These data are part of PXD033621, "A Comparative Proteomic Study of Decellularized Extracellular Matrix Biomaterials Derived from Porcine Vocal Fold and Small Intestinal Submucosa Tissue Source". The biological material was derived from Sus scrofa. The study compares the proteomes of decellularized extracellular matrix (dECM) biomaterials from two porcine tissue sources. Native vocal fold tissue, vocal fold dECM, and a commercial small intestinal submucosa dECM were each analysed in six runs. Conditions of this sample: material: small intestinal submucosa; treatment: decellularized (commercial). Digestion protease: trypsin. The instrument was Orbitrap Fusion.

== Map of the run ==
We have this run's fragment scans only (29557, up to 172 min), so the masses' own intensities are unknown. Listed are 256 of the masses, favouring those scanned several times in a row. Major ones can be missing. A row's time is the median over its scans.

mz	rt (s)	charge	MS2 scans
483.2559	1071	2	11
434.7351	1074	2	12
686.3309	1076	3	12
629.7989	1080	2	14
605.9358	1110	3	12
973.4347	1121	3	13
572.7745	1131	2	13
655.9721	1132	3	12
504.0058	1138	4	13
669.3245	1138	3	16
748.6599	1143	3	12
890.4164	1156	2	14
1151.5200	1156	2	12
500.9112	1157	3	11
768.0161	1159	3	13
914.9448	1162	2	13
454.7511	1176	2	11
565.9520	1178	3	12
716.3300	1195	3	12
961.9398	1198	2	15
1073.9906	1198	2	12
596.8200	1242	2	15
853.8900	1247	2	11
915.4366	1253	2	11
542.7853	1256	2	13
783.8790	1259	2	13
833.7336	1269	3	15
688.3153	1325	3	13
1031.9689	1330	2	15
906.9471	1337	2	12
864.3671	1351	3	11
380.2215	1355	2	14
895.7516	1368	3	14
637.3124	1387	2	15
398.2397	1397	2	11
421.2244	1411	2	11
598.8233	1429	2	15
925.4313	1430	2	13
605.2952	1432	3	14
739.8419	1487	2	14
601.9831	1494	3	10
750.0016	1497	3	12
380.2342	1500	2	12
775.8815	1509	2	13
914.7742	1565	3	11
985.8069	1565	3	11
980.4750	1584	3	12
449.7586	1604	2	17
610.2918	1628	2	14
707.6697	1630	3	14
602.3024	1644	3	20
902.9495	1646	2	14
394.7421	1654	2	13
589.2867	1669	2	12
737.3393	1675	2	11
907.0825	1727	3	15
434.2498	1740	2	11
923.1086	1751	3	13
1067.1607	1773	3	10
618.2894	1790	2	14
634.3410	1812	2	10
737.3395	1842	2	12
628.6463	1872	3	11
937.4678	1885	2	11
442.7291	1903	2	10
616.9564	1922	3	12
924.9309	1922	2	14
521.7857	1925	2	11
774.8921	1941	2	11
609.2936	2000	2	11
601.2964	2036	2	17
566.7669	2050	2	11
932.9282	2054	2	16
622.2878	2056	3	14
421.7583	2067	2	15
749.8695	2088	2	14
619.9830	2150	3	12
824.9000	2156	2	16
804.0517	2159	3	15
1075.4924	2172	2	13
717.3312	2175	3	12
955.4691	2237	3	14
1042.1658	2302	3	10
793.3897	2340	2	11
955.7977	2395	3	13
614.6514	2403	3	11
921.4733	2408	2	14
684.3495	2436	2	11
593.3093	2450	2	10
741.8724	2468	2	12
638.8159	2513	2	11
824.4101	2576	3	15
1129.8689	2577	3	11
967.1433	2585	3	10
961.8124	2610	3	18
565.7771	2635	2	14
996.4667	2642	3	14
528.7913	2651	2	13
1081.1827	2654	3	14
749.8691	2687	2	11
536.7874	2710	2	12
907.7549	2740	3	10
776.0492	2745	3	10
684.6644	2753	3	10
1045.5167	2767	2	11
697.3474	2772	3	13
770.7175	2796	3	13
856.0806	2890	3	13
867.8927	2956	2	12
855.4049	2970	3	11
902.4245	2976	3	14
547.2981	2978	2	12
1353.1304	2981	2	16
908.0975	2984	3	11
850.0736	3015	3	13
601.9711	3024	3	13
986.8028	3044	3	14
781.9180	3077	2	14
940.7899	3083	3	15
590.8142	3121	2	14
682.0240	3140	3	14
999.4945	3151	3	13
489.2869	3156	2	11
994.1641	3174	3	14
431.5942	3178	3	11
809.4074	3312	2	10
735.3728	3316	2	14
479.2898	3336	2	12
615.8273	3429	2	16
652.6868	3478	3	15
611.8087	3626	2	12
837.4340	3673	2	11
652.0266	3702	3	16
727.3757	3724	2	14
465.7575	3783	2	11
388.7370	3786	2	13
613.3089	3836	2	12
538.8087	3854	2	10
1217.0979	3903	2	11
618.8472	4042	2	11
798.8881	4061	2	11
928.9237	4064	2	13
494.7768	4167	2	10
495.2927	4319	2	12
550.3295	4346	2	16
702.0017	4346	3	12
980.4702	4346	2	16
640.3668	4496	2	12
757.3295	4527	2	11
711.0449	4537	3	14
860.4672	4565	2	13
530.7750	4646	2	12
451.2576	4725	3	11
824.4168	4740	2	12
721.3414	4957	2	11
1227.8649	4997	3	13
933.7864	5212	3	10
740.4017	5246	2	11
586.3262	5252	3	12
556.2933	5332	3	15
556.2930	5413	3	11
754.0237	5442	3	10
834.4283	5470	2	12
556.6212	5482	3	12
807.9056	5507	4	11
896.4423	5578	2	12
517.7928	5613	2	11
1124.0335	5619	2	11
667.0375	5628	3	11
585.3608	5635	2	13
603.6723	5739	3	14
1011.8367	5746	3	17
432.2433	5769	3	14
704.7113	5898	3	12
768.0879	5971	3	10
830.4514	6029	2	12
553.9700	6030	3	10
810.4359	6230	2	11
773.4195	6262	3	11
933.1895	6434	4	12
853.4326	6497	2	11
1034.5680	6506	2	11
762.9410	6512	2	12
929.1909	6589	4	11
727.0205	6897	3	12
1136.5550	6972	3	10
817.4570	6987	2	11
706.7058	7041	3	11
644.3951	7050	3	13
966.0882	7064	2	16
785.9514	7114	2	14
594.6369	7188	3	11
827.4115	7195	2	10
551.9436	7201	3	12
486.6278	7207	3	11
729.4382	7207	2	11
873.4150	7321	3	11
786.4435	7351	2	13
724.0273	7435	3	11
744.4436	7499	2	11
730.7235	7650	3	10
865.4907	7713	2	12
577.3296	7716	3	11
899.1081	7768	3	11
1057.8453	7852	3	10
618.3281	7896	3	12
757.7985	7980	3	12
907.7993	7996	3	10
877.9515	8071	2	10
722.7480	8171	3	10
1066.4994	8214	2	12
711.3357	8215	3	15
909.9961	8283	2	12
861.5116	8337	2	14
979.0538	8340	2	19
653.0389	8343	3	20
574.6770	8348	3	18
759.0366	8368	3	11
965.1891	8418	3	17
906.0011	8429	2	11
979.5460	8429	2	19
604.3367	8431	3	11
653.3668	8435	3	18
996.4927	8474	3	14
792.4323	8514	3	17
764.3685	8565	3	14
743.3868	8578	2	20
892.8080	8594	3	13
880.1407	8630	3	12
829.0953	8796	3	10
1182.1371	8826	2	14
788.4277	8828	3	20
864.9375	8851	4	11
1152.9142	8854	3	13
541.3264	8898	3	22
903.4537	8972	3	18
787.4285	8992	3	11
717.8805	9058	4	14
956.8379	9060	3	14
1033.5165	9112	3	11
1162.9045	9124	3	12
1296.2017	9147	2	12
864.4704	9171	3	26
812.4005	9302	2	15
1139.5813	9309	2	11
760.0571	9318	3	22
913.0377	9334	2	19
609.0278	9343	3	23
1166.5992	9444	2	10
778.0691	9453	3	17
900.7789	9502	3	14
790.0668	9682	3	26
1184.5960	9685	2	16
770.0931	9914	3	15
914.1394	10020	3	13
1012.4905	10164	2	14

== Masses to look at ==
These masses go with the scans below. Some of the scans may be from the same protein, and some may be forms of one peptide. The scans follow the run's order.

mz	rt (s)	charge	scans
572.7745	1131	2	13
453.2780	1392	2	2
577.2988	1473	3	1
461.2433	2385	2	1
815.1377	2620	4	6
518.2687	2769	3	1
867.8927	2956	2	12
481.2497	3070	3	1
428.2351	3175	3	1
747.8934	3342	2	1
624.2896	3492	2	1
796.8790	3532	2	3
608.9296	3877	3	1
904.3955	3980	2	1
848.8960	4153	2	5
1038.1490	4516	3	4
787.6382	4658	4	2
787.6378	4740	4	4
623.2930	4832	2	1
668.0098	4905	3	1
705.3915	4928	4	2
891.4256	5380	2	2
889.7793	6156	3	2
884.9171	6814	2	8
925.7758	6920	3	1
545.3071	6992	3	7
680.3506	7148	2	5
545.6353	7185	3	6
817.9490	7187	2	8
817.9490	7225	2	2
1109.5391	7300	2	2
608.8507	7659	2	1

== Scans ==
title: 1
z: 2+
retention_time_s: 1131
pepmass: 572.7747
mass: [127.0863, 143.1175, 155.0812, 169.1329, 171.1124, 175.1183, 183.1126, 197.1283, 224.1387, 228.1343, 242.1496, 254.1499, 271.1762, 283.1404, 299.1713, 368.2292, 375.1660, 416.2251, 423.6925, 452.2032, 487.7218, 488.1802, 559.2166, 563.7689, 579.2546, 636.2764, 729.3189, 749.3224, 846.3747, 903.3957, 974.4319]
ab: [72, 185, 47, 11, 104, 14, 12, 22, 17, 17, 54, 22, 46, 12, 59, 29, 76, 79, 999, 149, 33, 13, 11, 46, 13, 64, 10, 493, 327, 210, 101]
Identified fragments:
y(1) 175.1183
y(7) 846.3747
y(7) 2+ 423.6925
y(8) 974.4319
y(8) 2+ 487.7218
b(2) 171.1124
b(3) 299.1713
y(3)-NH3 368.2292
a(2) 143.1175
a(3) 271.1762
p-H2O 2+ 563.7689
internal LQ 242.1496
Call: GLQC[Carboxymethyl]NEGIPR (40%); alternatively anything else (60%)

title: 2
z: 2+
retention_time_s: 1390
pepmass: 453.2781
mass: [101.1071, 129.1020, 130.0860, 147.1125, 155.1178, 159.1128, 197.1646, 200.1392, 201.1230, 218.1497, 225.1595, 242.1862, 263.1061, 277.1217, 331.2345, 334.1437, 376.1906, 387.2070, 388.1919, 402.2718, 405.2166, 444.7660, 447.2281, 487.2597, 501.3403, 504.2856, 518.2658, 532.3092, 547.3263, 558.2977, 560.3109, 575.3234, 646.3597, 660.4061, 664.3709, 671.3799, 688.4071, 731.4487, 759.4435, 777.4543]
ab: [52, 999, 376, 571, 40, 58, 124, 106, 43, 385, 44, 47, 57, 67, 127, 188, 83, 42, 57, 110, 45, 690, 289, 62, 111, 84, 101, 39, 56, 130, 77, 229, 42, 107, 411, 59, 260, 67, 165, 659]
Identified fragments:
y(1) 147.1125
y(2) 218.1497
y(3) 331.2345
y(4) 402.2718
y(5) 501.3403
y(6) 664.3709
y(7) 777.4543
b(2) 242.1862
b(3) 405.2166
b(4) 504.2856
b(5) 575.3234
b(6) 688.4071
b(7) 759.4435
y(1)-H2O 129.1020
y(1)-NH3 130.0860
y(2)-H2O 200.1392
y(2)-NH3 201.1230
b(2)-NH3 225.1595
b(3)-H2O 387.2070
b(3)-NH3 388.1919
b(4)-NH3 487.2597
b(5)-NH3 558.2977
b(6)-NH3 671.3799
a(1) 101.1071
a(5) 547.3263
a(7) 731.4487
p-NH3 2+ 444.7660
internal M[Dioxidation]V 263.1061
internal LM[Dioxidation] 277.1217
internal M[Dioxidation]VA 334.1437
internal LM[Dioxidation]V 376.1906
internal LM[Dioxidation]VA 447.2281
Call: KLM[Dioxidation]VALAK (90%)

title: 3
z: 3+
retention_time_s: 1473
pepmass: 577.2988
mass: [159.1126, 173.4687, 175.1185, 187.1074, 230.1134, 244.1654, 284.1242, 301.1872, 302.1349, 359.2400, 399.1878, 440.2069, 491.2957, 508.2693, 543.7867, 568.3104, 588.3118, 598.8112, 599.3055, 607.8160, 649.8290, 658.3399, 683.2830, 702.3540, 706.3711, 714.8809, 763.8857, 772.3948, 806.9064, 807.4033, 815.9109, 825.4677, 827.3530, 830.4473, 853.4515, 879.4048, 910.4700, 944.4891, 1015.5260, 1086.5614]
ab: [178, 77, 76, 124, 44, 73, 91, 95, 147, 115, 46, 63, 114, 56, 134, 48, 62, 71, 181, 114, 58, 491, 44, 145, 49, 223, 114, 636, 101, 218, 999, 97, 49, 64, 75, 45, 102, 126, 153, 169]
Identified fragments:
y(1) 175.1185
y(3) 359.2400
y(5) 588.3118
y(6) 702.3540
y(7) 830.4473
y(8) 944.4891
y(9) 1015.5260
y(9) 2+ 508.2693
y(10) 1086.5614
y(10) 2+ 543.7867
y(11) 2+ 607.8160
y(12) 2+ 658.3399
y(13) 2+ 714.8809
y(14) 2+ 772.3948
y(15) 2+ 815.9109
b(2) 187.1074
b(3) 302.1349
y(11)-H2O 2+ 598.8112
y(11)-NH3 2+ 599.3055
y(12)-NH3 2+ 649.8290
y(13)-NH3 2+ 706.3711
y(14)-NH3 2+ 763.8857
y(15)-H2O 2+ 806.9064
y(15)-NH3 2+ 807.4033
b(3)-H2O 284.1242
a(2) 159.1126
internal TQ 230.1134
Call: VSDLTQAANKNNDALR (99%)

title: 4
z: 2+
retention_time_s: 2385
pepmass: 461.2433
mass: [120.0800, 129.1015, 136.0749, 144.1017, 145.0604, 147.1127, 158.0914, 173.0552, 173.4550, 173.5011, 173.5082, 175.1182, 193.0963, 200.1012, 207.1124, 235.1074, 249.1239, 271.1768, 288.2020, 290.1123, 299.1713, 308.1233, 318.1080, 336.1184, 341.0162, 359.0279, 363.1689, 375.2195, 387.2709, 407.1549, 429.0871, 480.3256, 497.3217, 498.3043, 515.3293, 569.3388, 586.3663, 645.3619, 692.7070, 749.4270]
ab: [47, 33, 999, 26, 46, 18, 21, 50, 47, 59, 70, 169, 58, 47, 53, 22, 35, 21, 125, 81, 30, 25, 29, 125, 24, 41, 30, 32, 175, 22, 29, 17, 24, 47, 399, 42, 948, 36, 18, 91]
Identified fragments:
y(1) 175.1182
y(2) 288.2020
y(3) 387.2709
y(4) 515.3293
y(5) 586.3663
y(6) 749.4270
y(6) 2+ 375.2195
b(2) 173.0552
b(3) 336.1184
b(4) 407.1549
y(1)-NH3 158.0914
y(2)-NH3 271.1768
y(4)-H2O 497.3217
y(4)-NH3 498.3043
y(5)-NH3 569.3388
b(3)-H2O 318.1080
a(2) 145.0604
a(3) 308.1233
internal AQ 200.1012
internal YA-CO 207.1124
internal YA 235.1074
internal AQV 299.1713
imm. Y 136.0749
Call: DGYAQVLR (99%)

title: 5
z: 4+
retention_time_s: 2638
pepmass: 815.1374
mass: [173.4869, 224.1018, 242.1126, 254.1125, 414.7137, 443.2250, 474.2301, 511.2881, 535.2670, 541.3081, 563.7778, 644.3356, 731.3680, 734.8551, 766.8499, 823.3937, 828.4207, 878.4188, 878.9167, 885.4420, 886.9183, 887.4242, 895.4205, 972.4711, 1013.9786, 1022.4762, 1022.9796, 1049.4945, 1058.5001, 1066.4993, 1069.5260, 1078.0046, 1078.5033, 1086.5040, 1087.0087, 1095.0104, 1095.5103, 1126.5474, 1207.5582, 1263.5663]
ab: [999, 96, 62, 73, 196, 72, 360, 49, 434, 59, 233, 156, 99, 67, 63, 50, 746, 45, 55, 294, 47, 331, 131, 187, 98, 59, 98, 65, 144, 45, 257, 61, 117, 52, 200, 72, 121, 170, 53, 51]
Identified fragments:
y(9) 1049.4945
y(19) 2+ 972.4711
y(21) 2+ 1066.4993
y(22) 2+ 1095.0104
b(9) 1069.5260
b(9) 2+ 535.2670
b(10) 1126.5474
b(10) 2+ 563.7778
y(22)-NH3 2+ 1086.5040
internal PSG-H2O 224.1018
internal PSG 242.1126
y(22) 2+ isotope 1095.5103
Call: MVDKMFGFLGTSGGLPGQEGQAPSGFEDLER (60%); alternatively anything else (40%)

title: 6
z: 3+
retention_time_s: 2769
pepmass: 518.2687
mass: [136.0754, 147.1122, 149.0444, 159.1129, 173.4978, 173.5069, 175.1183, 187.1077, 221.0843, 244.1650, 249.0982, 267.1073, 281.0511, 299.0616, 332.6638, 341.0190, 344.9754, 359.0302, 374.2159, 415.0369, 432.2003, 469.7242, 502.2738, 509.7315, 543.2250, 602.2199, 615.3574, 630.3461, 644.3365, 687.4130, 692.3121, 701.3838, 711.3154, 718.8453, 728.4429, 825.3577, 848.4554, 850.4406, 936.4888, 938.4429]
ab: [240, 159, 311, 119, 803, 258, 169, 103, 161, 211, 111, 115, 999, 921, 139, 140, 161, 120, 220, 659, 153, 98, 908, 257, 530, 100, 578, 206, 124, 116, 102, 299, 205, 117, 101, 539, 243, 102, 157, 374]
Identified fragments:
y(1) 175.1183
y(3) 374.2159
y(4) 502.2738
y(5) 615.3574
y(6) 728.4429
b(2) 267.1073
b(4) 543.2250
b(6) 711.3154
b(7) 825.3577
b(8) 938.4429
b(8) 2+ 469.7242
b(2)-H2O 249.0982
Call: HEM[Dioxidation]LPANLIQAQR (90%)

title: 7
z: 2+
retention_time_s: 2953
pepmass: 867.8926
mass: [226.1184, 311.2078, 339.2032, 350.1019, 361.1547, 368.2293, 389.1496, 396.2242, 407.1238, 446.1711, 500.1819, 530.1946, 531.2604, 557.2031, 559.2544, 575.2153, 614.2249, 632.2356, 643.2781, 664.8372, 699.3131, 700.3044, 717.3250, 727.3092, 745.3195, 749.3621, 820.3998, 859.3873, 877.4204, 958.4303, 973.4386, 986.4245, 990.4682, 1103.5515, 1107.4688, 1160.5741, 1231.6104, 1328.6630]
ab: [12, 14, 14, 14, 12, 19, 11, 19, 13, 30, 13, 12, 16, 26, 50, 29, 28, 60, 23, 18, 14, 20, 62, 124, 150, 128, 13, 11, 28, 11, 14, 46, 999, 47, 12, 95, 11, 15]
Identified fragments: nothing assigned
Call: unassigned

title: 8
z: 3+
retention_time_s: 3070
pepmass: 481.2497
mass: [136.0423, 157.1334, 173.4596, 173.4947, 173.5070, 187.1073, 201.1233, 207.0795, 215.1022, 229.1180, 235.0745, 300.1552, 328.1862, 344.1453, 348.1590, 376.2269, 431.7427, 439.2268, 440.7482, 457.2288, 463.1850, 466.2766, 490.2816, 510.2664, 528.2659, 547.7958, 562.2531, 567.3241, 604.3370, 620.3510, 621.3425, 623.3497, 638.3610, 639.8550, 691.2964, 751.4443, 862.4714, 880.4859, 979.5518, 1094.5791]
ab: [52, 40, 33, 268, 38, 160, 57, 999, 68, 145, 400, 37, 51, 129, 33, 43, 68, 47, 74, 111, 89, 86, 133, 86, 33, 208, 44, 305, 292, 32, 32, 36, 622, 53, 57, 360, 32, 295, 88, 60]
Identified fragments:
y(3) 466.2766
y(4) 567.3241
y(5) 638.3610
y(6) 751.4443
y(6) 2+ 376.2269
y(7) 880.4859
y(7) 2+ 440.7482
y(8) 979.5518
y(8) 2+ 490.2816
y(9) 1094.5791
y(9) 2+ 547.7958
y(10) 2+ 604.3370
y(11) 2+ 639.8550
b(2) 235.0745
b(3) 348.1590
b(4) 463.1850
b(5) 562.2531
b(6) 691.2964
y(5)-H2O 620.3510
y(7)-H2O 862.4714
y(7)-H2O 2+ 431.7427
a(1) 136.0423
a(2) 207.0795
internal DV-CO 187.1073
internal LD-CO 201.1233
internal DV 215.1022
internal LD 229.1180
internal ALD 300.1552
internal LDV 328.1862
internal DVE 344.1453
internal LDVE 457.2288
Call: M[Dioxidation]ALDVEIATYRK (90%)

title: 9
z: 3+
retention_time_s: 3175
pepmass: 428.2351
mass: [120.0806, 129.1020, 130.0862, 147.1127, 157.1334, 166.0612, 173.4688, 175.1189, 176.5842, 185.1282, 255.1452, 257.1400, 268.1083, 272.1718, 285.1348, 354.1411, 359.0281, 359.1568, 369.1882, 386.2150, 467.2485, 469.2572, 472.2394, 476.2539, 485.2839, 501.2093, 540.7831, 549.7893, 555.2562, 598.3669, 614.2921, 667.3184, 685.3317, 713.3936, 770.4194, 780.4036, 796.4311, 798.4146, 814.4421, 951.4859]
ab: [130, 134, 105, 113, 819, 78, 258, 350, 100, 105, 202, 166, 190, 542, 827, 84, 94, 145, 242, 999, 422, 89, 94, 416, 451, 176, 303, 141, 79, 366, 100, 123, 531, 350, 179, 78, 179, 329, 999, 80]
Identified fragments:
y(1) 175.1189
y(2) 272.1718
y(3) 386.2150
y(4) 485.2839
y(5) 598.3669
y(6) 713.3936
y(7) 814.4421
y(8) 2+ 476.2539
y(9) 2+ 549.7893
b(2) 185.1282
b(4) 469.2572
b(6) 685.3317
b(7) 798.4146
y(2)-NH3 255.1452
y(3)-NH3 369.1882
y(7)-H2O 796.4311
y(8)-H2O 2+ 467.2485
y(9)-H2O 2+ 540.7831
b(6)-H2O 667.3184
b(7)-H2O 780.4036
a(2) 157.1334
a(7) 770.4194
internal FH-CO 257.1400
internal FH 285.1348
internal HTD 354.1411
internal FHTD 501.2093
imm. F 120.0806
Call: ALFHTDLVNPR (99%)

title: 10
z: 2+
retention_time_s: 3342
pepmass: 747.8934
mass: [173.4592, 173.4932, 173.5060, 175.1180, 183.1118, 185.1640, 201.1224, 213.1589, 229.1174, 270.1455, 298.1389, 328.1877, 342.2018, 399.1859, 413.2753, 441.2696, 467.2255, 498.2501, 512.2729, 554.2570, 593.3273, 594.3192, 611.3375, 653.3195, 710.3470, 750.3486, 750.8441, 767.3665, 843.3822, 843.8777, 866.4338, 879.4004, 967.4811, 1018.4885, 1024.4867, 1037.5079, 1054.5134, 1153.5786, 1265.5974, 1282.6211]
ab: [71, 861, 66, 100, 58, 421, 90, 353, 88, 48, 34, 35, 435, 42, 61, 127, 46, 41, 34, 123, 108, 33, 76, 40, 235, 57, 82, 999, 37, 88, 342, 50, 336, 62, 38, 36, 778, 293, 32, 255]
Identified fragments:
y(1) 175.1180
y(3) 467.2255
y(4) 554.2570
y(5) 653.3195
y(6) 710.3470
y(7) 767.3665
y(8) 866.4338
y(9) 967.4811
y(10) 1054.5134
y(11) 1153.5786
y(12) 1282.6211
b(2) 213.1589
b(3) 342.2018
b(4) 441.2696
y(12)-NH3 1265.5974
b(6)-H2O 611.3375
a(2) 185.1640
a(4) 413.2753
internal TV-H2O 183.1118
internal TV 201.1224
internal VE 229.1174
internal VEV 328.1877
Call: LVEVSTVGGVSYER (99%)

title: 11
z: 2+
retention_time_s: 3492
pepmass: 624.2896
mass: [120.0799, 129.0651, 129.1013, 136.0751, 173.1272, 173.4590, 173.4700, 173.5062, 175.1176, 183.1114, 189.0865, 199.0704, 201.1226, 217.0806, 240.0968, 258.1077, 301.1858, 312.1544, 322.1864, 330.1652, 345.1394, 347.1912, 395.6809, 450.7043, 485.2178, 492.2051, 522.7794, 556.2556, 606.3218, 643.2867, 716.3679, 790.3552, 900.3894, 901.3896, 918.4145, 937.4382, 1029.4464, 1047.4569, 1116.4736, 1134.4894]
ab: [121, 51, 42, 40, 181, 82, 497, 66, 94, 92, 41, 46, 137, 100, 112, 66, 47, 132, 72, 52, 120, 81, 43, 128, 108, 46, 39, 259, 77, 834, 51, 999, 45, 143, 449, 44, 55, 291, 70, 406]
Identified fragments:
y(1) 175.1176
y(2) 322.1864
y(3) 485.2178
y(4) 556.2556
y(5) 643.2867
y(6) 790.3552
y(6) 2+ 395.6809
y(7) 918.4145
y(8) 1047.4569
y(9) 1134.4894
b(2) 201.1226
b(3) 330.1652
y(7)-NH3 901.3896
y(7)-H2O 2+ 450.7043
y(8)-H2O 1029.4464
y(9)-H2O 1116.4736
b(2)-H2O 183.1114
b(3)-H2O 312.1544
a(2) 173.1272
internal SE-CO 189.0865
internal SE-H2O 199.0704
internal SE 217.0806
internal EQ-H2O 240.0968
internal EQ 258.1077
internal SEQ 345.1394
internal SEQF 492.2051
imm. F 120.0799
Call: ISEQFSAM[Dioxidation]FR (90%)

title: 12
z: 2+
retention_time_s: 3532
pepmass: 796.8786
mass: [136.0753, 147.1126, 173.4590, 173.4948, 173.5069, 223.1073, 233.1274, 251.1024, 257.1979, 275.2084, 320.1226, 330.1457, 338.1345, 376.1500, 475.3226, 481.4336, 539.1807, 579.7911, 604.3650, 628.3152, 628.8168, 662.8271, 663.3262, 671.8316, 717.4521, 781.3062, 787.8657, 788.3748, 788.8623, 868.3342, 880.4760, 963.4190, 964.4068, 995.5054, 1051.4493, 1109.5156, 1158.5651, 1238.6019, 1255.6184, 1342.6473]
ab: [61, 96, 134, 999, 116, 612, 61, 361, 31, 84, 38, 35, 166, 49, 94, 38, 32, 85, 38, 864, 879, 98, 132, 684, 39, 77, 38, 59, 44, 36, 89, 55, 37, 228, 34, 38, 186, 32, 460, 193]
Identified fragments:
y(1) 147.1126
y(2) 275.2084
y(4) 475.3226
y(5) 604.3650
y(6) 717.4521
y(7) 880.4760
y(8) 995.5054
y(9) 1158.5651
y(9) 2+ 579.7911
y(10) 1255.6184
y(10) 2+ 628.3152
y(11) 1342.6473
y(11) 2+ 671.8316
b(2) 251.1024
b(3) 338.1345
y(2)-H2O 257.1979
y(10)-NH3 1238.6019
y(11)-H2O 2+ 662.8271
b(3)-H2O 320.1226
a(2) 223.1073
p-H2O 2+ 787.8657
internal PYD 376.1500
internal PYDM[Dioxidation] 539.1807
internal PYDM[Dioxidation]LE 781.3062
imm. Y 136.0753
y(10) 2+ isotope 628.8168
y(11)-H2O 2+ isotope 663.3262
Call: SYSPYDM[Dioxidation]LESIKK (90%)

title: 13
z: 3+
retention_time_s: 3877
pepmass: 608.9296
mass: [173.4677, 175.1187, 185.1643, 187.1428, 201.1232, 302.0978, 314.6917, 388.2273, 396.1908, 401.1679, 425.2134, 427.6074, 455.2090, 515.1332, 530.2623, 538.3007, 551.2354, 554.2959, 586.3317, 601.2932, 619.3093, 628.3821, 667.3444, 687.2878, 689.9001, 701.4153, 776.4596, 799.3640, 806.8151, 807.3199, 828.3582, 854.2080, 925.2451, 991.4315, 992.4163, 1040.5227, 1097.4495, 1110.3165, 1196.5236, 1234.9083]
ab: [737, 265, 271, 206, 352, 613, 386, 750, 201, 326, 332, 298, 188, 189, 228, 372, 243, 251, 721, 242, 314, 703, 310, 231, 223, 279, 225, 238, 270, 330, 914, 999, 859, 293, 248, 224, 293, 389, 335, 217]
Identified fragments:
y(1) 175.1187
y(3) 425.2134
y(4) 538.3007
y(5) 667.3444
y(6) 828.3582
y(7) 991.4315
b(6) 687.2878
Call: EDKDAQFYC[Carboxymethyl]ELSYR (99%)

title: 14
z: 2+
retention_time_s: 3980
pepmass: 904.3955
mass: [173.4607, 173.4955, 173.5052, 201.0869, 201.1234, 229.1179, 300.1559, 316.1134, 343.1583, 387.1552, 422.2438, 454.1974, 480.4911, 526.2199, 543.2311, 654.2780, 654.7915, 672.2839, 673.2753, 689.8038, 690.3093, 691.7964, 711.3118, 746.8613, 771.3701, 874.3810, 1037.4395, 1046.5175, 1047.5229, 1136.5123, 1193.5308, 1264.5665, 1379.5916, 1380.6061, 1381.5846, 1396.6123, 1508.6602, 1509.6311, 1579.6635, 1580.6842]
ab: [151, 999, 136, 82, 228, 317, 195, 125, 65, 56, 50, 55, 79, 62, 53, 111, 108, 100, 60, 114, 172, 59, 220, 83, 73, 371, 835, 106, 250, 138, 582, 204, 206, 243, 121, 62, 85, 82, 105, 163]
Identified fragments:
y(3) 422.2438
y(5) 711.3118
y(6) 874.3810
y(7) 1037.4395
y(8) 1136.5123
y(9) 1193.5308
y(10) 1264.5665
y(11) 1379.5916
y(11) 2+ 690.3093
y(12) 1508.6602
y(13) 1579.6635
b(2) 229.1179
b(3) 300.1559
b(7) 672.2839
b(5)-H2O 526.2199
b(7)-H2O 654.2780
a(2) 201.1234
internal EA 201.0869
internal AED 316.1134
y(11) isotope 1380.6061
Call: VEAEDAGVYYC[Carboxymethyl]QQFK (99%)

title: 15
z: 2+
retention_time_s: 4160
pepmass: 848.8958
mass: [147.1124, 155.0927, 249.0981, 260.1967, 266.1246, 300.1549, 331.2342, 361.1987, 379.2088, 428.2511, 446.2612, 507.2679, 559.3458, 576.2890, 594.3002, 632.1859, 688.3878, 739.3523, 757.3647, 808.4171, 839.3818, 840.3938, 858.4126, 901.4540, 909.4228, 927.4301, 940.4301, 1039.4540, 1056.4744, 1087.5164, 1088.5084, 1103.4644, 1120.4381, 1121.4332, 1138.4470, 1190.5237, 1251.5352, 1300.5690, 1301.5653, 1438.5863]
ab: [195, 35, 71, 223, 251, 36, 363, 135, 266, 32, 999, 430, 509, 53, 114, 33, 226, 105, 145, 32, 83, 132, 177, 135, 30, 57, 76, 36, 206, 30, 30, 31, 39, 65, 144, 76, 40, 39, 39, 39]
Identified fragments:
y(1) 147.1124
y(2) 260.1967
y(3) 331.2342
y(4) 446.2612
y(5) 559.3458
y(6) 688.3878
y(7) 839.3818
y(8) 940.4301
y(10) 1190.5237
b(2) 266.1246
b(3) 379.2088
b(4) 507.2679
b(5) 594.3002
b(6) 757.3647
b(7) 858.4126
b(9) 1138.4470
b(10) 1251.5352
y(4)-H2O 428.2511
y(11)-H2O 1300.5690
y(11)-NH3 1301.5653
b(2)-NH3 249.0981
b(3)-H2O 361.1987
b(5)-H2O 576.2890
b(6)-H2O 739.3523
b(9)-H2O 1120.4381
internal IDA 300.1549
Call: HQIQSYTC[Trioxidation]EIDALK (90%)

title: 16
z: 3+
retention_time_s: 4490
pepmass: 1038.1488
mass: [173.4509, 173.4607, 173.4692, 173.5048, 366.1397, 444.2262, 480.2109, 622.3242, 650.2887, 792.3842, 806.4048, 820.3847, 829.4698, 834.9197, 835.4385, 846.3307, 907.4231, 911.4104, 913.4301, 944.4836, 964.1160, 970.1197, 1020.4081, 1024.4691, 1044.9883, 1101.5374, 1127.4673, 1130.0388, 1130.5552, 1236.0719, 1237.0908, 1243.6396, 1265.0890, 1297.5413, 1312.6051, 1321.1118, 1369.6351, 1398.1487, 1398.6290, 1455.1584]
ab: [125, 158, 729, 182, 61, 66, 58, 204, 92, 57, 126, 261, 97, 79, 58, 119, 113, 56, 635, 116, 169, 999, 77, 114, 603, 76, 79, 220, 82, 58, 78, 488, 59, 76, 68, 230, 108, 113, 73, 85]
Identified fragments:
y(7) 829.4698
y(8) 944.4836
y(11) 1243.6396
y(11) 2+ 622.3242
y(20) 2+ 1044.9883
y(21) 2+ 1101.5374
y(22) 2+ 1130.0388
y(24) 2+ 1236.0719
y(26) 2+ 1321.1118
y(27) 2+ 1369.6351
y(28) 2+ 1398.1487
y(29) 3+ 970.1197
b(11) 1024.4691
y(17)-H2O 2+ 907.4231
y(26)-NH3 2+ 1312.6051
internal PP[Oxidation]GPD 480.2109
Call: GFP[Oxidation]GPP[Oxidation]GPDGLP[Oxidation]GSM[Oxidation]GP[Oxidation]P[Oxidation]GTP[Oxidation]SVDHGFLVTR (35%); alternatively anything else (65%)

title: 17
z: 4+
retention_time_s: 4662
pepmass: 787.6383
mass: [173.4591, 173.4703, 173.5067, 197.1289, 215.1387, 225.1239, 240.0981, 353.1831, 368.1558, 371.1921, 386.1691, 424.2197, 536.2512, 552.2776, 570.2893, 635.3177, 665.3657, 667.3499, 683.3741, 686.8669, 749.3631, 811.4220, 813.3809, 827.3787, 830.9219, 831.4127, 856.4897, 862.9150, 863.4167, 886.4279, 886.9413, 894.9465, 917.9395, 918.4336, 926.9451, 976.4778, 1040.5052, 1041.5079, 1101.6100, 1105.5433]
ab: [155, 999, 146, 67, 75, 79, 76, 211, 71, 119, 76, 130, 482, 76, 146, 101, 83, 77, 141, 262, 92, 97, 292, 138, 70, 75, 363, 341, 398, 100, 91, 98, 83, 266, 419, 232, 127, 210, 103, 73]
Identified fragments:
y(8) 856.4897
y(12) 2+ 667.3499
y(14) 2+ 813.3809
y(15) 2+ 862.9150
y(16) 2+ 926.9451
y(17) 2+ 976.4778
y(18) 2+ 1040.5052
b(3) 371.1921
b(5) 570.2893
b(6) 683.3741
y(16)-CH4SO 2+ 894.9465
y(16)-H2O 2+ 917.9395
y(16)-NH3 2+ 918.4336
b(2)-H2O 225.1239
b(3)-H2O 353.1831
b(4)-H2O 424.2197
b(5)-H2O 552.2776
b(6)-H2O 665.3657
a(2) 215.1387
internal QEQ-H2O 368.1558
internal QEQ 386.1691
y(15) 2+ isotope 863.4167
Call: ELQAQLQEQQVQVEM[Dioxidation]DM[Oxidation]SKPDLTAALR (40%); alternatively anything else (60%)

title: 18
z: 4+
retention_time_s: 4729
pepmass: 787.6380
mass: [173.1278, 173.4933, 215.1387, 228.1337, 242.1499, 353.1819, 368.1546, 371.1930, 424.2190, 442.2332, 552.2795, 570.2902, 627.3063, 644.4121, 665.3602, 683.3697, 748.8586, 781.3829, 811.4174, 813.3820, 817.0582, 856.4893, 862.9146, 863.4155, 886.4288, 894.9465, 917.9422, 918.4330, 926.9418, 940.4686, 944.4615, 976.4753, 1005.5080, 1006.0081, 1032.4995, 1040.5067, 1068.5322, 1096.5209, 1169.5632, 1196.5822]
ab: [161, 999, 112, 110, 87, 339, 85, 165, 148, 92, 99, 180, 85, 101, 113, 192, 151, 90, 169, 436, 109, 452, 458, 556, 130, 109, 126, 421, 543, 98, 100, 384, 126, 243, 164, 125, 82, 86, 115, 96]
Identified fragments:
y(6) 644.4121
y(8) 856.4893
y(13) 2+ 748.8586
y(14) 2+ 813.3820
y(15) 2+ 862.9146
y(16) 2+ 926.9418
y(17) 2+ 976.4753
y(18) 2+ 1040.5067
b(3) 371.1930
b(4) 442.2332
b(5) 570.2902
b(6) 683.3697
b(8) 940.4686
b(9) 1068.5322
b(10) 1196.5822
y(14)-CH4SO 2+ 781.3829
y(16)-CH4SO 2+ 894.9465
y(16)-H2O 2+ 917.9422
y(16)-NH3 2+ 918.4330
b(3)-H2O 353.1819
b(4)-H2O 424.2190
b(5)-H2O 552.2795
b(6)-H2O 665.3602
a(2) 215.1387
internal QV 228.1337
internal LQ 242.1499
y(15) 2+ isotope 863.4155
Call: ELQAQLQEQQVQVEM[Oxidation]DM[Dioxidation]SKPDLTAALR (85%); alternatively anything else (15%)

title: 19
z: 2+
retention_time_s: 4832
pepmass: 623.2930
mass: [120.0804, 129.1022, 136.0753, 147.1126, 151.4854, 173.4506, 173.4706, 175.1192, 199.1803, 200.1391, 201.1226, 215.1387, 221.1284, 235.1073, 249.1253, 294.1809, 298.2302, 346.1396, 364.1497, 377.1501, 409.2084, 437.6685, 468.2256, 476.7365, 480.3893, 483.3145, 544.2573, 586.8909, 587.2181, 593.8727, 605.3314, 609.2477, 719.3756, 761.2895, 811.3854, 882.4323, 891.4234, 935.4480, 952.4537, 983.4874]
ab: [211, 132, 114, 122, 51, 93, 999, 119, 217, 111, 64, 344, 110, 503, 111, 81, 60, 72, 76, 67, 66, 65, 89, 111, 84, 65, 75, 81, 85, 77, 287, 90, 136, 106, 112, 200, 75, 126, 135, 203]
Identified fragments:
y(1) 147.1126
y(2) 294.1809
y(3) 409.2084
y(5) 605.3314
y(6) 719.3756
y(7) 882.4323
y(8) 983.4874
b(3) 364.1497
y(1)-H2O 129.1022
b(3)-H2O 346.1396
a(2) 235.1073
imm. F 120.0804
imm. Y 136.0753
Call: DFTYNPVDFK (99%)

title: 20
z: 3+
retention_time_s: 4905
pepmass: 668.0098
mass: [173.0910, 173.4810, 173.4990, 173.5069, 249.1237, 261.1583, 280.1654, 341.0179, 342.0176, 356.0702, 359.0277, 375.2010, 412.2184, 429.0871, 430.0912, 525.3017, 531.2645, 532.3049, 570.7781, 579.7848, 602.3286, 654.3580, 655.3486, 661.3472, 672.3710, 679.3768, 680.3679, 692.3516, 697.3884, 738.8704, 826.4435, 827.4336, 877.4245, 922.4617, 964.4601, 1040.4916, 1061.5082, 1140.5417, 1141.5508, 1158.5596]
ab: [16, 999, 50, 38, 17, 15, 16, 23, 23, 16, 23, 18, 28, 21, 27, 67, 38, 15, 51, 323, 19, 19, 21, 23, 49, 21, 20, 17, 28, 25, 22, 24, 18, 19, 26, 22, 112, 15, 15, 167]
Identified fragments:
y(2) 261.1583
y(5) 532.3049
y(6) 661.3472
y(8) 877.4245
y(9) 964.4601
y(10) 1061.5082
y(10) 2+ 531.2645
y(11) 1158.5596
y(11) 2+ 579.7848
b(2) 173.0910
b(7) 697.3884
y(11)-H2O 1140.5417
y(11)-NH3 1141.5508
y(11)-H2O 2+ 570.7781
b(7)-H2O 679.3768
b(7)-NH3 680.3679
b(8)-H2O 826.4435
b(8)-NH3 827.4336
internal NLF 375.2010
internal PTVN 412.2184
internal PTVNL 525.3017
internal PTVNLF 672.3710
Call: ATPTVNLFPPSSEELGTNK (99%)

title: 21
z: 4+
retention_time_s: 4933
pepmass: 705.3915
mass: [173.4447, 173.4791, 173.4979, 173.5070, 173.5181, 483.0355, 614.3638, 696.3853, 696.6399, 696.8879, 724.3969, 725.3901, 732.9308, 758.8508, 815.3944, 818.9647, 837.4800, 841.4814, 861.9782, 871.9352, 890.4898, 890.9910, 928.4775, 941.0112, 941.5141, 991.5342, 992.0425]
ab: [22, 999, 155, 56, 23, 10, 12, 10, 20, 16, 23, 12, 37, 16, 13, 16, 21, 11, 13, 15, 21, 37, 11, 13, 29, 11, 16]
Identified fragments:
y(6) 614.3638
y(8) 841.4814
y(14) 2+ 732.9308
y(17) 2+ 861.9782
y(18) 2+ 890.4898
y(19) 2+ 941.0112
y(20) 2+ 991.5342
b(7) 724.3969
b(8) 837.4800
y(18) 2+ isotope 890.9910
y(19) 2+ isotope 941.5141
y(20) 2+ isotope 992.0425
Call: AAQKPDILTTGSGNPIGDKLNILTAGPR (90%)

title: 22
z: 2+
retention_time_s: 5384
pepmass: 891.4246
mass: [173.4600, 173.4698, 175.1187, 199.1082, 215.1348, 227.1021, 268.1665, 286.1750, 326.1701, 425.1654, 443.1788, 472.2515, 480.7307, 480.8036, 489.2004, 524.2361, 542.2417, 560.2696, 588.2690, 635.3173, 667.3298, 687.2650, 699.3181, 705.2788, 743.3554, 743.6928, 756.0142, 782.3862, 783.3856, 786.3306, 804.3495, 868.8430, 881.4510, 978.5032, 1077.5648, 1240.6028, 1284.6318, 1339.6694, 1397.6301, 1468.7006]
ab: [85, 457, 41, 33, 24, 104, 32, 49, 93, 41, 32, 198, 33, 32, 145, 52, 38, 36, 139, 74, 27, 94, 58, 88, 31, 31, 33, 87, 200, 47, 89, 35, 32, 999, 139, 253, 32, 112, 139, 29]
Identified fragments:
y(1) 175.1187
y(4) 472.2515
y(5) 635.3173
y(6) 782.3862
y(7) 881.4510
y(8) 978.5032
y(9) 1077.5648
y(10) 1240.6028
y(11) 1339.6694
y(12) 1468.7006
y(13) 2+ 783.3856
b(4) 443.1788
b(5) 542.2417
b(6) 705.2788
b(7) 804.3495
b(4)-H2O 425.1654
b(5)-H2O 524.2361
b(6)-H2O 687.2650
b(7)-H2O 786.3306
internal PE-CO 199.1082
internal PE 227.1021
internal PEV 326.1701
internal PEVM[Dioxidation] 489.2004
internal PEVM[Dioxidation]V 588.2690
Call: ESPEVM[Dioxidation]VPVFYPAER (90%)

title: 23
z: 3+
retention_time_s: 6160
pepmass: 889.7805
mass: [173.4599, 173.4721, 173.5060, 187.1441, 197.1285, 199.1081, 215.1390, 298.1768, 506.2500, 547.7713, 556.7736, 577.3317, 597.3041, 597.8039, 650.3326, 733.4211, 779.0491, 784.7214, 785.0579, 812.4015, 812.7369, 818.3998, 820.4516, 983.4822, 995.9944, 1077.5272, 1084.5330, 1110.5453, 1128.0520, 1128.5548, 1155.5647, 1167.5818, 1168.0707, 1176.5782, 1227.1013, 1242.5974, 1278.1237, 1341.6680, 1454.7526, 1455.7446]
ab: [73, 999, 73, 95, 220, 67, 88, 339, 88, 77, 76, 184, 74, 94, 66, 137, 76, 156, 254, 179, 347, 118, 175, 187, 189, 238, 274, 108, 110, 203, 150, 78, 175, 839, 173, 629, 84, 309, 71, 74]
Identified fragments:
y(5) 577.3317
y(7) 733.4211
y(8) 820.4516
y(9) 983.4822
y(10) 1084.5330
y(11) 1155.5647
y(12) 1242.5974
y(13) 1341.6680
y(14) 1454.7526
y(19) 2+ 995.9944
y(20) 2+ 1077.5272
y(21) 2+ 1128.0520
y(22) 2+ 1176.5782
y(22) 3+ 784.7214
y(23) 2+ 1227.1013
y(23) 3+ 818.3998
b(2) 215.1390
y(22)-H2O 2+ 1167.5818
y(22)-NH3 2+ 1168.0707
b(2)-H2O 197.1285
b(3)-H2O 298.1768
a(2) 187.1441
internal TP 199.1081
y(22) 3+ isotope 785.0579
y(21) 2+ isotope 1128.5548
y(14) isotope 1455.7446
Call: LTTPTYGDLNHLVSATM[Dioxidation]SGVTTSLR (90%)

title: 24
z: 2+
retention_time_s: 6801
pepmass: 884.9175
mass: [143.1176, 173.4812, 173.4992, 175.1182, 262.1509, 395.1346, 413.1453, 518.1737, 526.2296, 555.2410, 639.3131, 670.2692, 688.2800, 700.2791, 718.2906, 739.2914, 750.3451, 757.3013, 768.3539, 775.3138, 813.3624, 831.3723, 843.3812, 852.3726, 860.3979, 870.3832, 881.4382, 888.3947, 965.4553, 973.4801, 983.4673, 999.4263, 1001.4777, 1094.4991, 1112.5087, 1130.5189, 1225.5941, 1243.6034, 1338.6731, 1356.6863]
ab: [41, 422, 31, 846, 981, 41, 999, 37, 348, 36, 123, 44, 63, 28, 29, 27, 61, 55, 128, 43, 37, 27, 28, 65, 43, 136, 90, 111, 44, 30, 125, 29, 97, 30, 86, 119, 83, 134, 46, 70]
Identified fragments:
y(1) 175.1182
y(2) 262.1509
y(3) 413.1453
y(4) 526.2296
y(5) 639.3131
y(6) 768.3539
y(7) 881.4382
b(7) 688.2800
b(8) 775.3138
b(9) 888.3947
b(10) 1001.4777
b(11) 1130.5189
b(12) 1243.6034
b(13) 1356.6863
y(3)-H2O 395.1346
y(6)-H2O 750.3451
b(6)-H2O 555.2410
b(7)-H2O 670.2692
b(8)-H2O 757.3013
b(9)-H2O 870.3832
b(10)-H2O 983.4673
b(11)-H2O 1112.5087
b(12)-H2O 1225.5941
b(13)-H2O 1338.6731
a(2) 143.1176
a(9) 860.3979
a(10) 973.4801
Call: GLGTDEDSLIEIIC[Trioxidation]SR (90%)

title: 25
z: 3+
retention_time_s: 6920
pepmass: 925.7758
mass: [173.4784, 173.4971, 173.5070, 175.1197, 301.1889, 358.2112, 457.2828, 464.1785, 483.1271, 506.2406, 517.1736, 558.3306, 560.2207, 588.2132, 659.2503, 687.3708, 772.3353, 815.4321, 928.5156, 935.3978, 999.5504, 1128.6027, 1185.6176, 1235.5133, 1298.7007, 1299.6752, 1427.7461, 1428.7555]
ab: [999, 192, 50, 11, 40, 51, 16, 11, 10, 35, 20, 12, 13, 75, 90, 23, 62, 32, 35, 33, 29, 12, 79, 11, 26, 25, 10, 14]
Identified fragments:
y(3) 301.1889
y(4) 358.2112
y(5) 457.2828
y(6) 558.3306
y(7) 687.3708
y(8) 815.4321
y(9) 928.5156
y(10) 999.5504
y(11) 1128.6027
y(12) 1185.6176
y(13) 1298.7007
y(14) 1427.7461
b(4) 517.1736
b(5) 588.2132
b(6) 659.2503
b(7) 772.3353
b(8) 935.3978
b(11) 1235.5133
a(5) 560.2207
internal YGNE 464.1785
y(14) isotope 1428.7555
Call: HIDC[Trioxidation]AAIYGNELEIGEALQETVGPGK (85%); alternatively anything else (15%)

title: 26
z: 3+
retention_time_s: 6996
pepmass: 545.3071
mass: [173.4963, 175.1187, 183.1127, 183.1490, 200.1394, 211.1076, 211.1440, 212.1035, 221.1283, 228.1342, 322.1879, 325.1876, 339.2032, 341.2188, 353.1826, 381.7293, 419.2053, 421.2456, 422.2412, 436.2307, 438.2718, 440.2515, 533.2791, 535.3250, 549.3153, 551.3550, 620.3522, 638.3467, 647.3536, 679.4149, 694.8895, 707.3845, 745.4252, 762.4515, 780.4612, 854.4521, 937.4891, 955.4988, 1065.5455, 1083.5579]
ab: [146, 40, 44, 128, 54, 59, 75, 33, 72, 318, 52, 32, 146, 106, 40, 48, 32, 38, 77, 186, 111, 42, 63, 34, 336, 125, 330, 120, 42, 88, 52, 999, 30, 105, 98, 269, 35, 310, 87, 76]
Identified fragments:
y(1) 175.1187
y(2) 322.1879
y(3) 436.2307
y(4) 549.3153
y(5) 620.3522
y(6) 707.3845
y(7) 854.4521
y(8) 955.4988
y(9) 1083.5579
y(11) 2+ 647.3536
b(2) 228.1342
b(3) 341.2188
b(4) 438.2718
b(5) 551.3550
b(6) 679.4149
b(7) 780.4612
y(3)-NH3 419.2053
y(8)-H2O 937.4891
y(9)-H2O 1065.5455
y(9)-H2O 2+ 533.2791
y(11)-H2O 2+ 638.3467
y(12)-H2O 2+ 694.8895
b(2)-NH3 211.1076
b(4)-NH3 421.2456
b(7)-H2O 762.4515
a(2) 200.1394
internal LP-CO 183.1490
internal LP 211.1440
internal NLP 325.1876
internal PIQ 339.2032
internal PIQT 440.2515
Call: INLPIQTFSALNFR (99%)

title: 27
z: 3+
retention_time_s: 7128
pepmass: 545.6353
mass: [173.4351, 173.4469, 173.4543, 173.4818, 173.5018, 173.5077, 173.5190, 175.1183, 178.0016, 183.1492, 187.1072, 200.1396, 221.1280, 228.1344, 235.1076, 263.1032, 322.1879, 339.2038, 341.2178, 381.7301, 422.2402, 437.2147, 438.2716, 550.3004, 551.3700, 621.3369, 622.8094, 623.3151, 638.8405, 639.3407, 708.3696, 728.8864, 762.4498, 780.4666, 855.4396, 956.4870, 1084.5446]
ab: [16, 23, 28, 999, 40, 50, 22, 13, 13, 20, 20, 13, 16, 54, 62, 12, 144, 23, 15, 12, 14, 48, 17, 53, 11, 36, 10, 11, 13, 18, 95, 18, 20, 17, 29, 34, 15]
Compared with scan 26, the neutral mass is about 0.98 Da heavier. Shared peaks include that scan's b(2), b(3), b(4), b(7), y(1) and y(2). Shifted by that mass: scan 26's y(3) to 437.2147, y(4) to 550.3004, y(5) to 621.3369, y(6) to 708.3696, y(7) to 855.4396.
Identified fragments:
y(1) 175.1183
y(2) 322.1879
y(3) 437.2147
y(4) 550.3004
y(5) 621.3369
y(6) 708.3696
y(7) 855.4396
y(8) 956.4870
y(9) 1084.5446
b(2) 228.1344
b(3) 341.2178
b(4) 438.2716
b(7) 780.4666
y(11)-H2O 2+ 638.8405
b(7)-H2O 762.4498
a(2) 200.1396
internal PIQ 339.2038
y(11)-H2O 2+ isotope 639.3407
Call: INLPIQTFSALN[Deamidated]FR (99%)

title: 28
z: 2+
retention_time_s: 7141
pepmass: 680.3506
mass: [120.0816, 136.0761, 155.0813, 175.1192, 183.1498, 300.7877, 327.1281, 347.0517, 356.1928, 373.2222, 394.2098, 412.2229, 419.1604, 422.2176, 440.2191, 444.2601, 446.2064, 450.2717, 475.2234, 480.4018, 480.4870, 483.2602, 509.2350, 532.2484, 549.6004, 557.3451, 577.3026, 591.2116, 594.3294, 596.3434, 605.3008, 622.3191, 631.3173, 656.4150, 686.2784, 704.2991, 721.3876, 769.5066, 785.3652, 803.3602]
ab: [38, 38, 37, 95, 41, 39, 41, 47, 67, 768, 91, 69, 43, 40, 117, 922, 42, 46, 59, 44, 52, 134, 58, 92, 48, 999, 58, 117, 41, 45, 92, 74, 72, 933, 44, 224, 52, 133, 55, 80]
Identified fragments:
y(1) 175.1192
y(3) 373.2222
y(4) 444.2601
y(5) 557.3451
y(6) 656.4150
y(7) 769.5066
y(11) 2+ 594.3294
b(4) 327.1281
b(5) 440.2191
b(6) 591.2116
b(7) 704.2991
b(8) 803.3602
y(3)-NH3 356.1928
b(7)-H2O 686.2784
b(8)-H2O 785.3652
a(5) 412.2229
internal GP 155.0813
internal GPIC[Trioxidation] 419.1604
internal PIC[Trioxidation]L 475.2234
Call: GDGPIC[Trioxidation]LVLAPTR (90%)

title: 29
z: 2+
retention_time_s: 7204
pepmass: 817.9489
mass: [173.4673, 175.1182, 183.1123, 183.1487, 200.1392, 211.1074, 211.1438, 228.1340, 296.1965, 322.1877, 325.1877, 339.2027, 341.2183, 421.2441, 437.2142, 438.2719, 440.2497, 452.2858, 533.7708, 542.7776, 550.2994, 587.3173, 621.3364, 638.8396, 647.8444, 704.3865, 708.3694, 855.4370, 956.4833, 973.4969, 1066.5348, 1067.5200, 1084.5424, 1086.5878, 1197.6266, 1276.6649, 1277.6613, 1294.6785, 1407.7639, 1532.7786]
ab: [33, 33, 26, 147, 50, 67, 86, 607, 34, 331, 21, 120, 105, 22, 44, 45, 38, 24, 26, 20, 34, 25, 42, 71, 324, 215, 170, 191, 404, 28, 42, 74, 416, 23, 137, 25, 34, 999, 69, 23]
The same neutral mass as scan 27, at another charge. The peaks in common include scan 27's y(2), y(3), y(4), y(5), y(6), y(7), y(8) and y(9).
Identified fragments:
y(1) 175.1182
y(2) 322.1877
y(3) 437.2142
y(4) 550.2994
y(5) 621.3364
y(6) 708.3694
y(7) 855.4370
y(8) 956.4833
y(9) 1084.5424
y(9) 2+ 542.7776
y(10) 1197.6266
y(11) 1294.6785
y(11) 2+ 647.8444
y(12) 1407.7639
y(12) 2+ 704.3865
b(2) 228.1340
b(3) 341.2183
b(4) 438.2719
y(9)-H2O 1066.5348
y(9)-NH3 1067.5200
y(9)-H2O 2+ 533.7708
y(11)-H2O 1276.6649
y(11)-NH3 1277.6613
y(11)-H2O 2+ 638.8396
b(2)-NH3 211.1074
b(4)-NH3 421.2441
a(2) 200.1392
internal LP-CO 183.1487
internal LP 211.1438
internal NLP 325.1877
internal PIQ 339.2027
internal PIQT 440.2497
internal LPIQ 452.2858
internal PIQTF 587.3173
Call: INLPIQTFSALN[Deamidated]FR (99%)

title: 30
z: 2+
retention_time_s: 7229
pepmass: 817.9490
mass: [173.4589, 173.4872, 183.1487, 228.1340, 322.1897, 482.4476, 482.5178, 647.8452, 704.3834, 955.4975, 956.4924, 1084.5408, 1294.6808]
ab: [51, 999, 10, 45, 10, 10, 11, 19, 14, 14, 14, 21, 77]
Identified fragments:
y(2) 322.1897
y(8) 956.4924
y(9) 1084.5408
y(11) 1294.6808
y(11) 2+ 647.8452
y(12) 2+ 704.3834
b(2) 228.1340
Call: INLPIQTFSALN[Deamidated]FR (45%); alternatively INLPIQ[Deamidated]TFSALNFR (40%)

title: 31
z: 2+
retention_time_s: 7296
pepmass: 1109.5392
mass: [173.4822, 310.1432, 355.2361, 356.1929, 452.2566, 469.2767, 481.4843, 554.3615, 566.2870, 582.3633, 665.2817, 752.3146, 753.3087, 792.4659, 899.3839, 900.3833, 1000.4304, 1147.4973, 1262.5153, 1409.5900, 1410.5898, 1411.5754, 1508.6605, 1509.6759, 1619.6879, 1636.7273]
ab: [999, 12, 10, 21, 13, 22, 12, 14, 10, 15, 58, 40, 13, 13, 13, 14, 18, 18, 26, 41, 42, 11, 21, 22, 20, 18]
Identified fragments:
y(2) 310.1432
y(5) 665.2817
y(6) 752.3146
y(7) 899.3839
y(8) 1000.4304
y(9) 1147.4973
y(10) 1262.5153
y(11) 1409.5900
y(12) 1508.6605
y(13) 1636.7273
b(3) 355.2361
b(4) 469.2767
b(5) 582.3633
y(13)-NH3 1619.6879
b(7)-NH3 792.4659
internal LQN 356.1929
y(7) isotope 900.3833
y(11) isotope 1410.5898
y(12) isotope 1509.6759
Call: ILQNIQVFDFTFSPEEM[Dioxidation]K (90%)

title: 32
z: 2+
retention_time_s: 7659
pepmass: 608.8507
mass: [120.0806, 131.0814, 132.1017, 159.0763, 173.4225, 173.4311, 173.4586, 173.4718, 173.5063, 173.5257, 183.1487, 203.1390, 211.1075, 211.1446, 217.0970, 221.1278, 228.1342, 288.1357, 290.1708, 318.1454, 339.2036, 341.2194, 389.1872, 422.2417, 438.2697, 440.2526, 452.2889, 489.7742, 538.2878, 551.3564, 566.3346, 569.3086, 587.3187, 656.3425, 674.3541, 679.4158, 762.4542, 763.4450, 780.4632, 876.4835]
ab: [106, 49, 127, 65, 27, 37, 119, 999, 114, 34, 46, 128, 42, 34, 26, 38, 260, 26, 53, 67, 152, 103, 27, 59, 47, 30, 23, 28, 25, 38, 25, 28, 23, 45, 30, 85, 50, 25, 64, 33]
Compared with scan 26, this peptide measures about 417.21 Da lighter. Shared peaks include that scan's b(2), b(3), b(4), b(5), b(6) and b(7). Moved by the same mass: that scan's y(4) to 132.1017 (y(1) here), y(5) to 203.1390 (y(2) here), y(6) to 290.1708 (y(3) here), y(8) to 538.2878 (y(5) here).
Identified fragments:
y(1) 132.1017
y(2) 203.1390
y(3) 290.1708
y(5) 538.2878
y(8) 876.4835
b(2) 228.1342
b(3) 341.2194
b(4) 438.2697
b(5) 551.3564
b(6) 679.4158
b(7) 780.4632
b(2)-NH3 211.1075
b(7)-H2O 762.4542
internal PIQ 339.2036
internal PIQT 440.2526
internal LPIQ 452.2889
internal PIQTF 587.3187
internal PIQTFS 674.3541
imm. F 120.0806
Call: INLPIQTFSAL (99%)

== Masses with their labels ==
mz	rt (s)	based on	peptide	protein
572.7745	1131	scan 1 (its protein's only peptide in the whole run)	GLQC[Carboxymethyl]NEGIPR (only a guess)	TEK, if the peptide is right (rests on one peptide)
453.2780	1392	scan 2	KLM[Dioxidation]VALAK	ANXA2
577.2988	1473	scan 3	VSDLTQAANKNNDALR	DES
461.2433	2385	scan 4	DGYAQVLR	ACO2
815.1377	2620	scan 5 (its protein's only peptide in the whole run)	MVDKMFGFLGTSGGLPGQEGQAPSGFEDLER (uncertain)	Unconventional myosin-VIIa (A0A8D1MDH3), if the peptide is right (rests on one peptide)
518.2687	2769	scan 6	HEM[Dioxidation]LPANLIQAQR	6-phosphogluconate dehydrogenase, decarboxylating (A0A8D0T0X3)
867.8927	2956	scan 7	not assigned	-
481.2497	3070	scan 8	M[Dioxidation]ALDVEIATYRK	DES
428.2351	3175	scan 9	ALFHTDLVNPR	NID2
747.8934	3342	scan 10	LVEVSTVGGVSYER	FABP6
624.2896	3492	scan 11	ISEQFSAM[Dioxidation]FR	TUBB6
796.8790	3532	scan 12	SYSPYDM[Dioxidation]LESIKK	ANXA2
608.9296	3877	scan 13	EDKDAQFYC[Carboxymethyl]ELSYR	MCAM
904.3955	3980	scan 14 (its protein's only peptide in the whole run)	VEAEDAGVYYC[Carboxymethyl]QQFK	Ig-like domain-containing protein (A0A286ZUL8) (rests on one peptide)
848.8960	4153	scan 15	HQIQSYTC[Trioxidation]EIDALK	DES
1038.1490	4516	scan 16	GFP[Oxidation]GPP[Oxidation]GPDGLP[Oxidation]GSM[Oxidation]GP[Oxidation]P[Oxidation]GTP[Oxidation]SVDHGFLVTR (only a guess)	COL4A1, if the peptide is right
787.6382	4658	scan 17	ELQAQLQEQQVQVEM[Dioxidation]DM[Oxidation]SKPDLTAALR (only a guess)	DES, if the peptide is right
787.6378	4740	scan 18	ELQAQLQEQQVQVEM[Oxidation]DM[Dioxidation]SKPDLTAALR	DES
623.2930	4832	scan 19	DFTYNPVDFK	MGAM
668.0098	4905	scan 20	ATPTVNLFPPSSEELGTNK	a variant or close relative of Ig lambda chain C region (P01846)
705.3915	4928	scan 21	AAQKPDILTTGSGNPIGDKLNILTAGPR	CAT
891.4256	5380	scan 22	ESPEVM[Dioxidation]VPVFYPAER	MCAM
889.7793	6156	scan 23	LTTPTYGDLNHLVSATM[Dioxidation]SGVTTSLR	TUBB6
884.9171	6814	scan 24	GLGTDEDSLIEIIC[Trioxidation]SR	ANXA2
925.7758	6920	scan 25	HIDC[Trioxidation]AAIYGNELEIGEALQETVGPGK	AKR1A1
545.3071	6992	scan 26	INLPIQTFSALNFR	DES
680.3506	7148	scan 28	GDGPIC[Trioxidation]LVLAPTR	DDX17
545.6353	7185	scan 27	INLPIQTFSALN[Deamidated]FR	DES
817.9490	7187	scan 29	INLPIQTFSALN[Deamidated]FR	DES
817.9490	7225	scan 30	INLPIQTFSALN[Deamidated]FR (site uncertain)	DES
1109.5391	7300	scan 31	ILQNIQVFDFTFSPEEM[Dioxidation]K	AKR1A1
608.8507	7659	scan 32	INLPIQTFSAL	DES

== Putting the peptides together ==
- Scans 2, 12 and 24: 3 peptides of Annexin A2 (ANXA2, P19620). These scans cover residues 120-135, 169-176 and 234-246 of its 339 residues.
- Scans 3, 8, 15, 18, 26, 27, 29, 30 and 32: 6 peptides of Desmin (DES, P02540). These scans cover residues 250-276, 301-316, 327-340, 397-408 and 417-430 of its 471 residues. Scan 17 may belong here too.
- Scans 11 and 23: 2 peptides of Tubulin beta chain (TUBB6, A0A4X1VNP1). These scans cover residues 237-261 and 401-410 of its 466 residues.
- Scans 13 and 22: 2 peptides of Cell surface glycoprotein MUC18 (MCAM, A0A8D0R2S8). These scans cover residues 352-365 and 374-388 of its 733 residues.
- Scans 25 and 31: 2 peptides of Aldo-keto reductase family 1 member A1 (AKR1A1, P50578). These scans cover residues 43-68 and 270-287 of its 325 residues.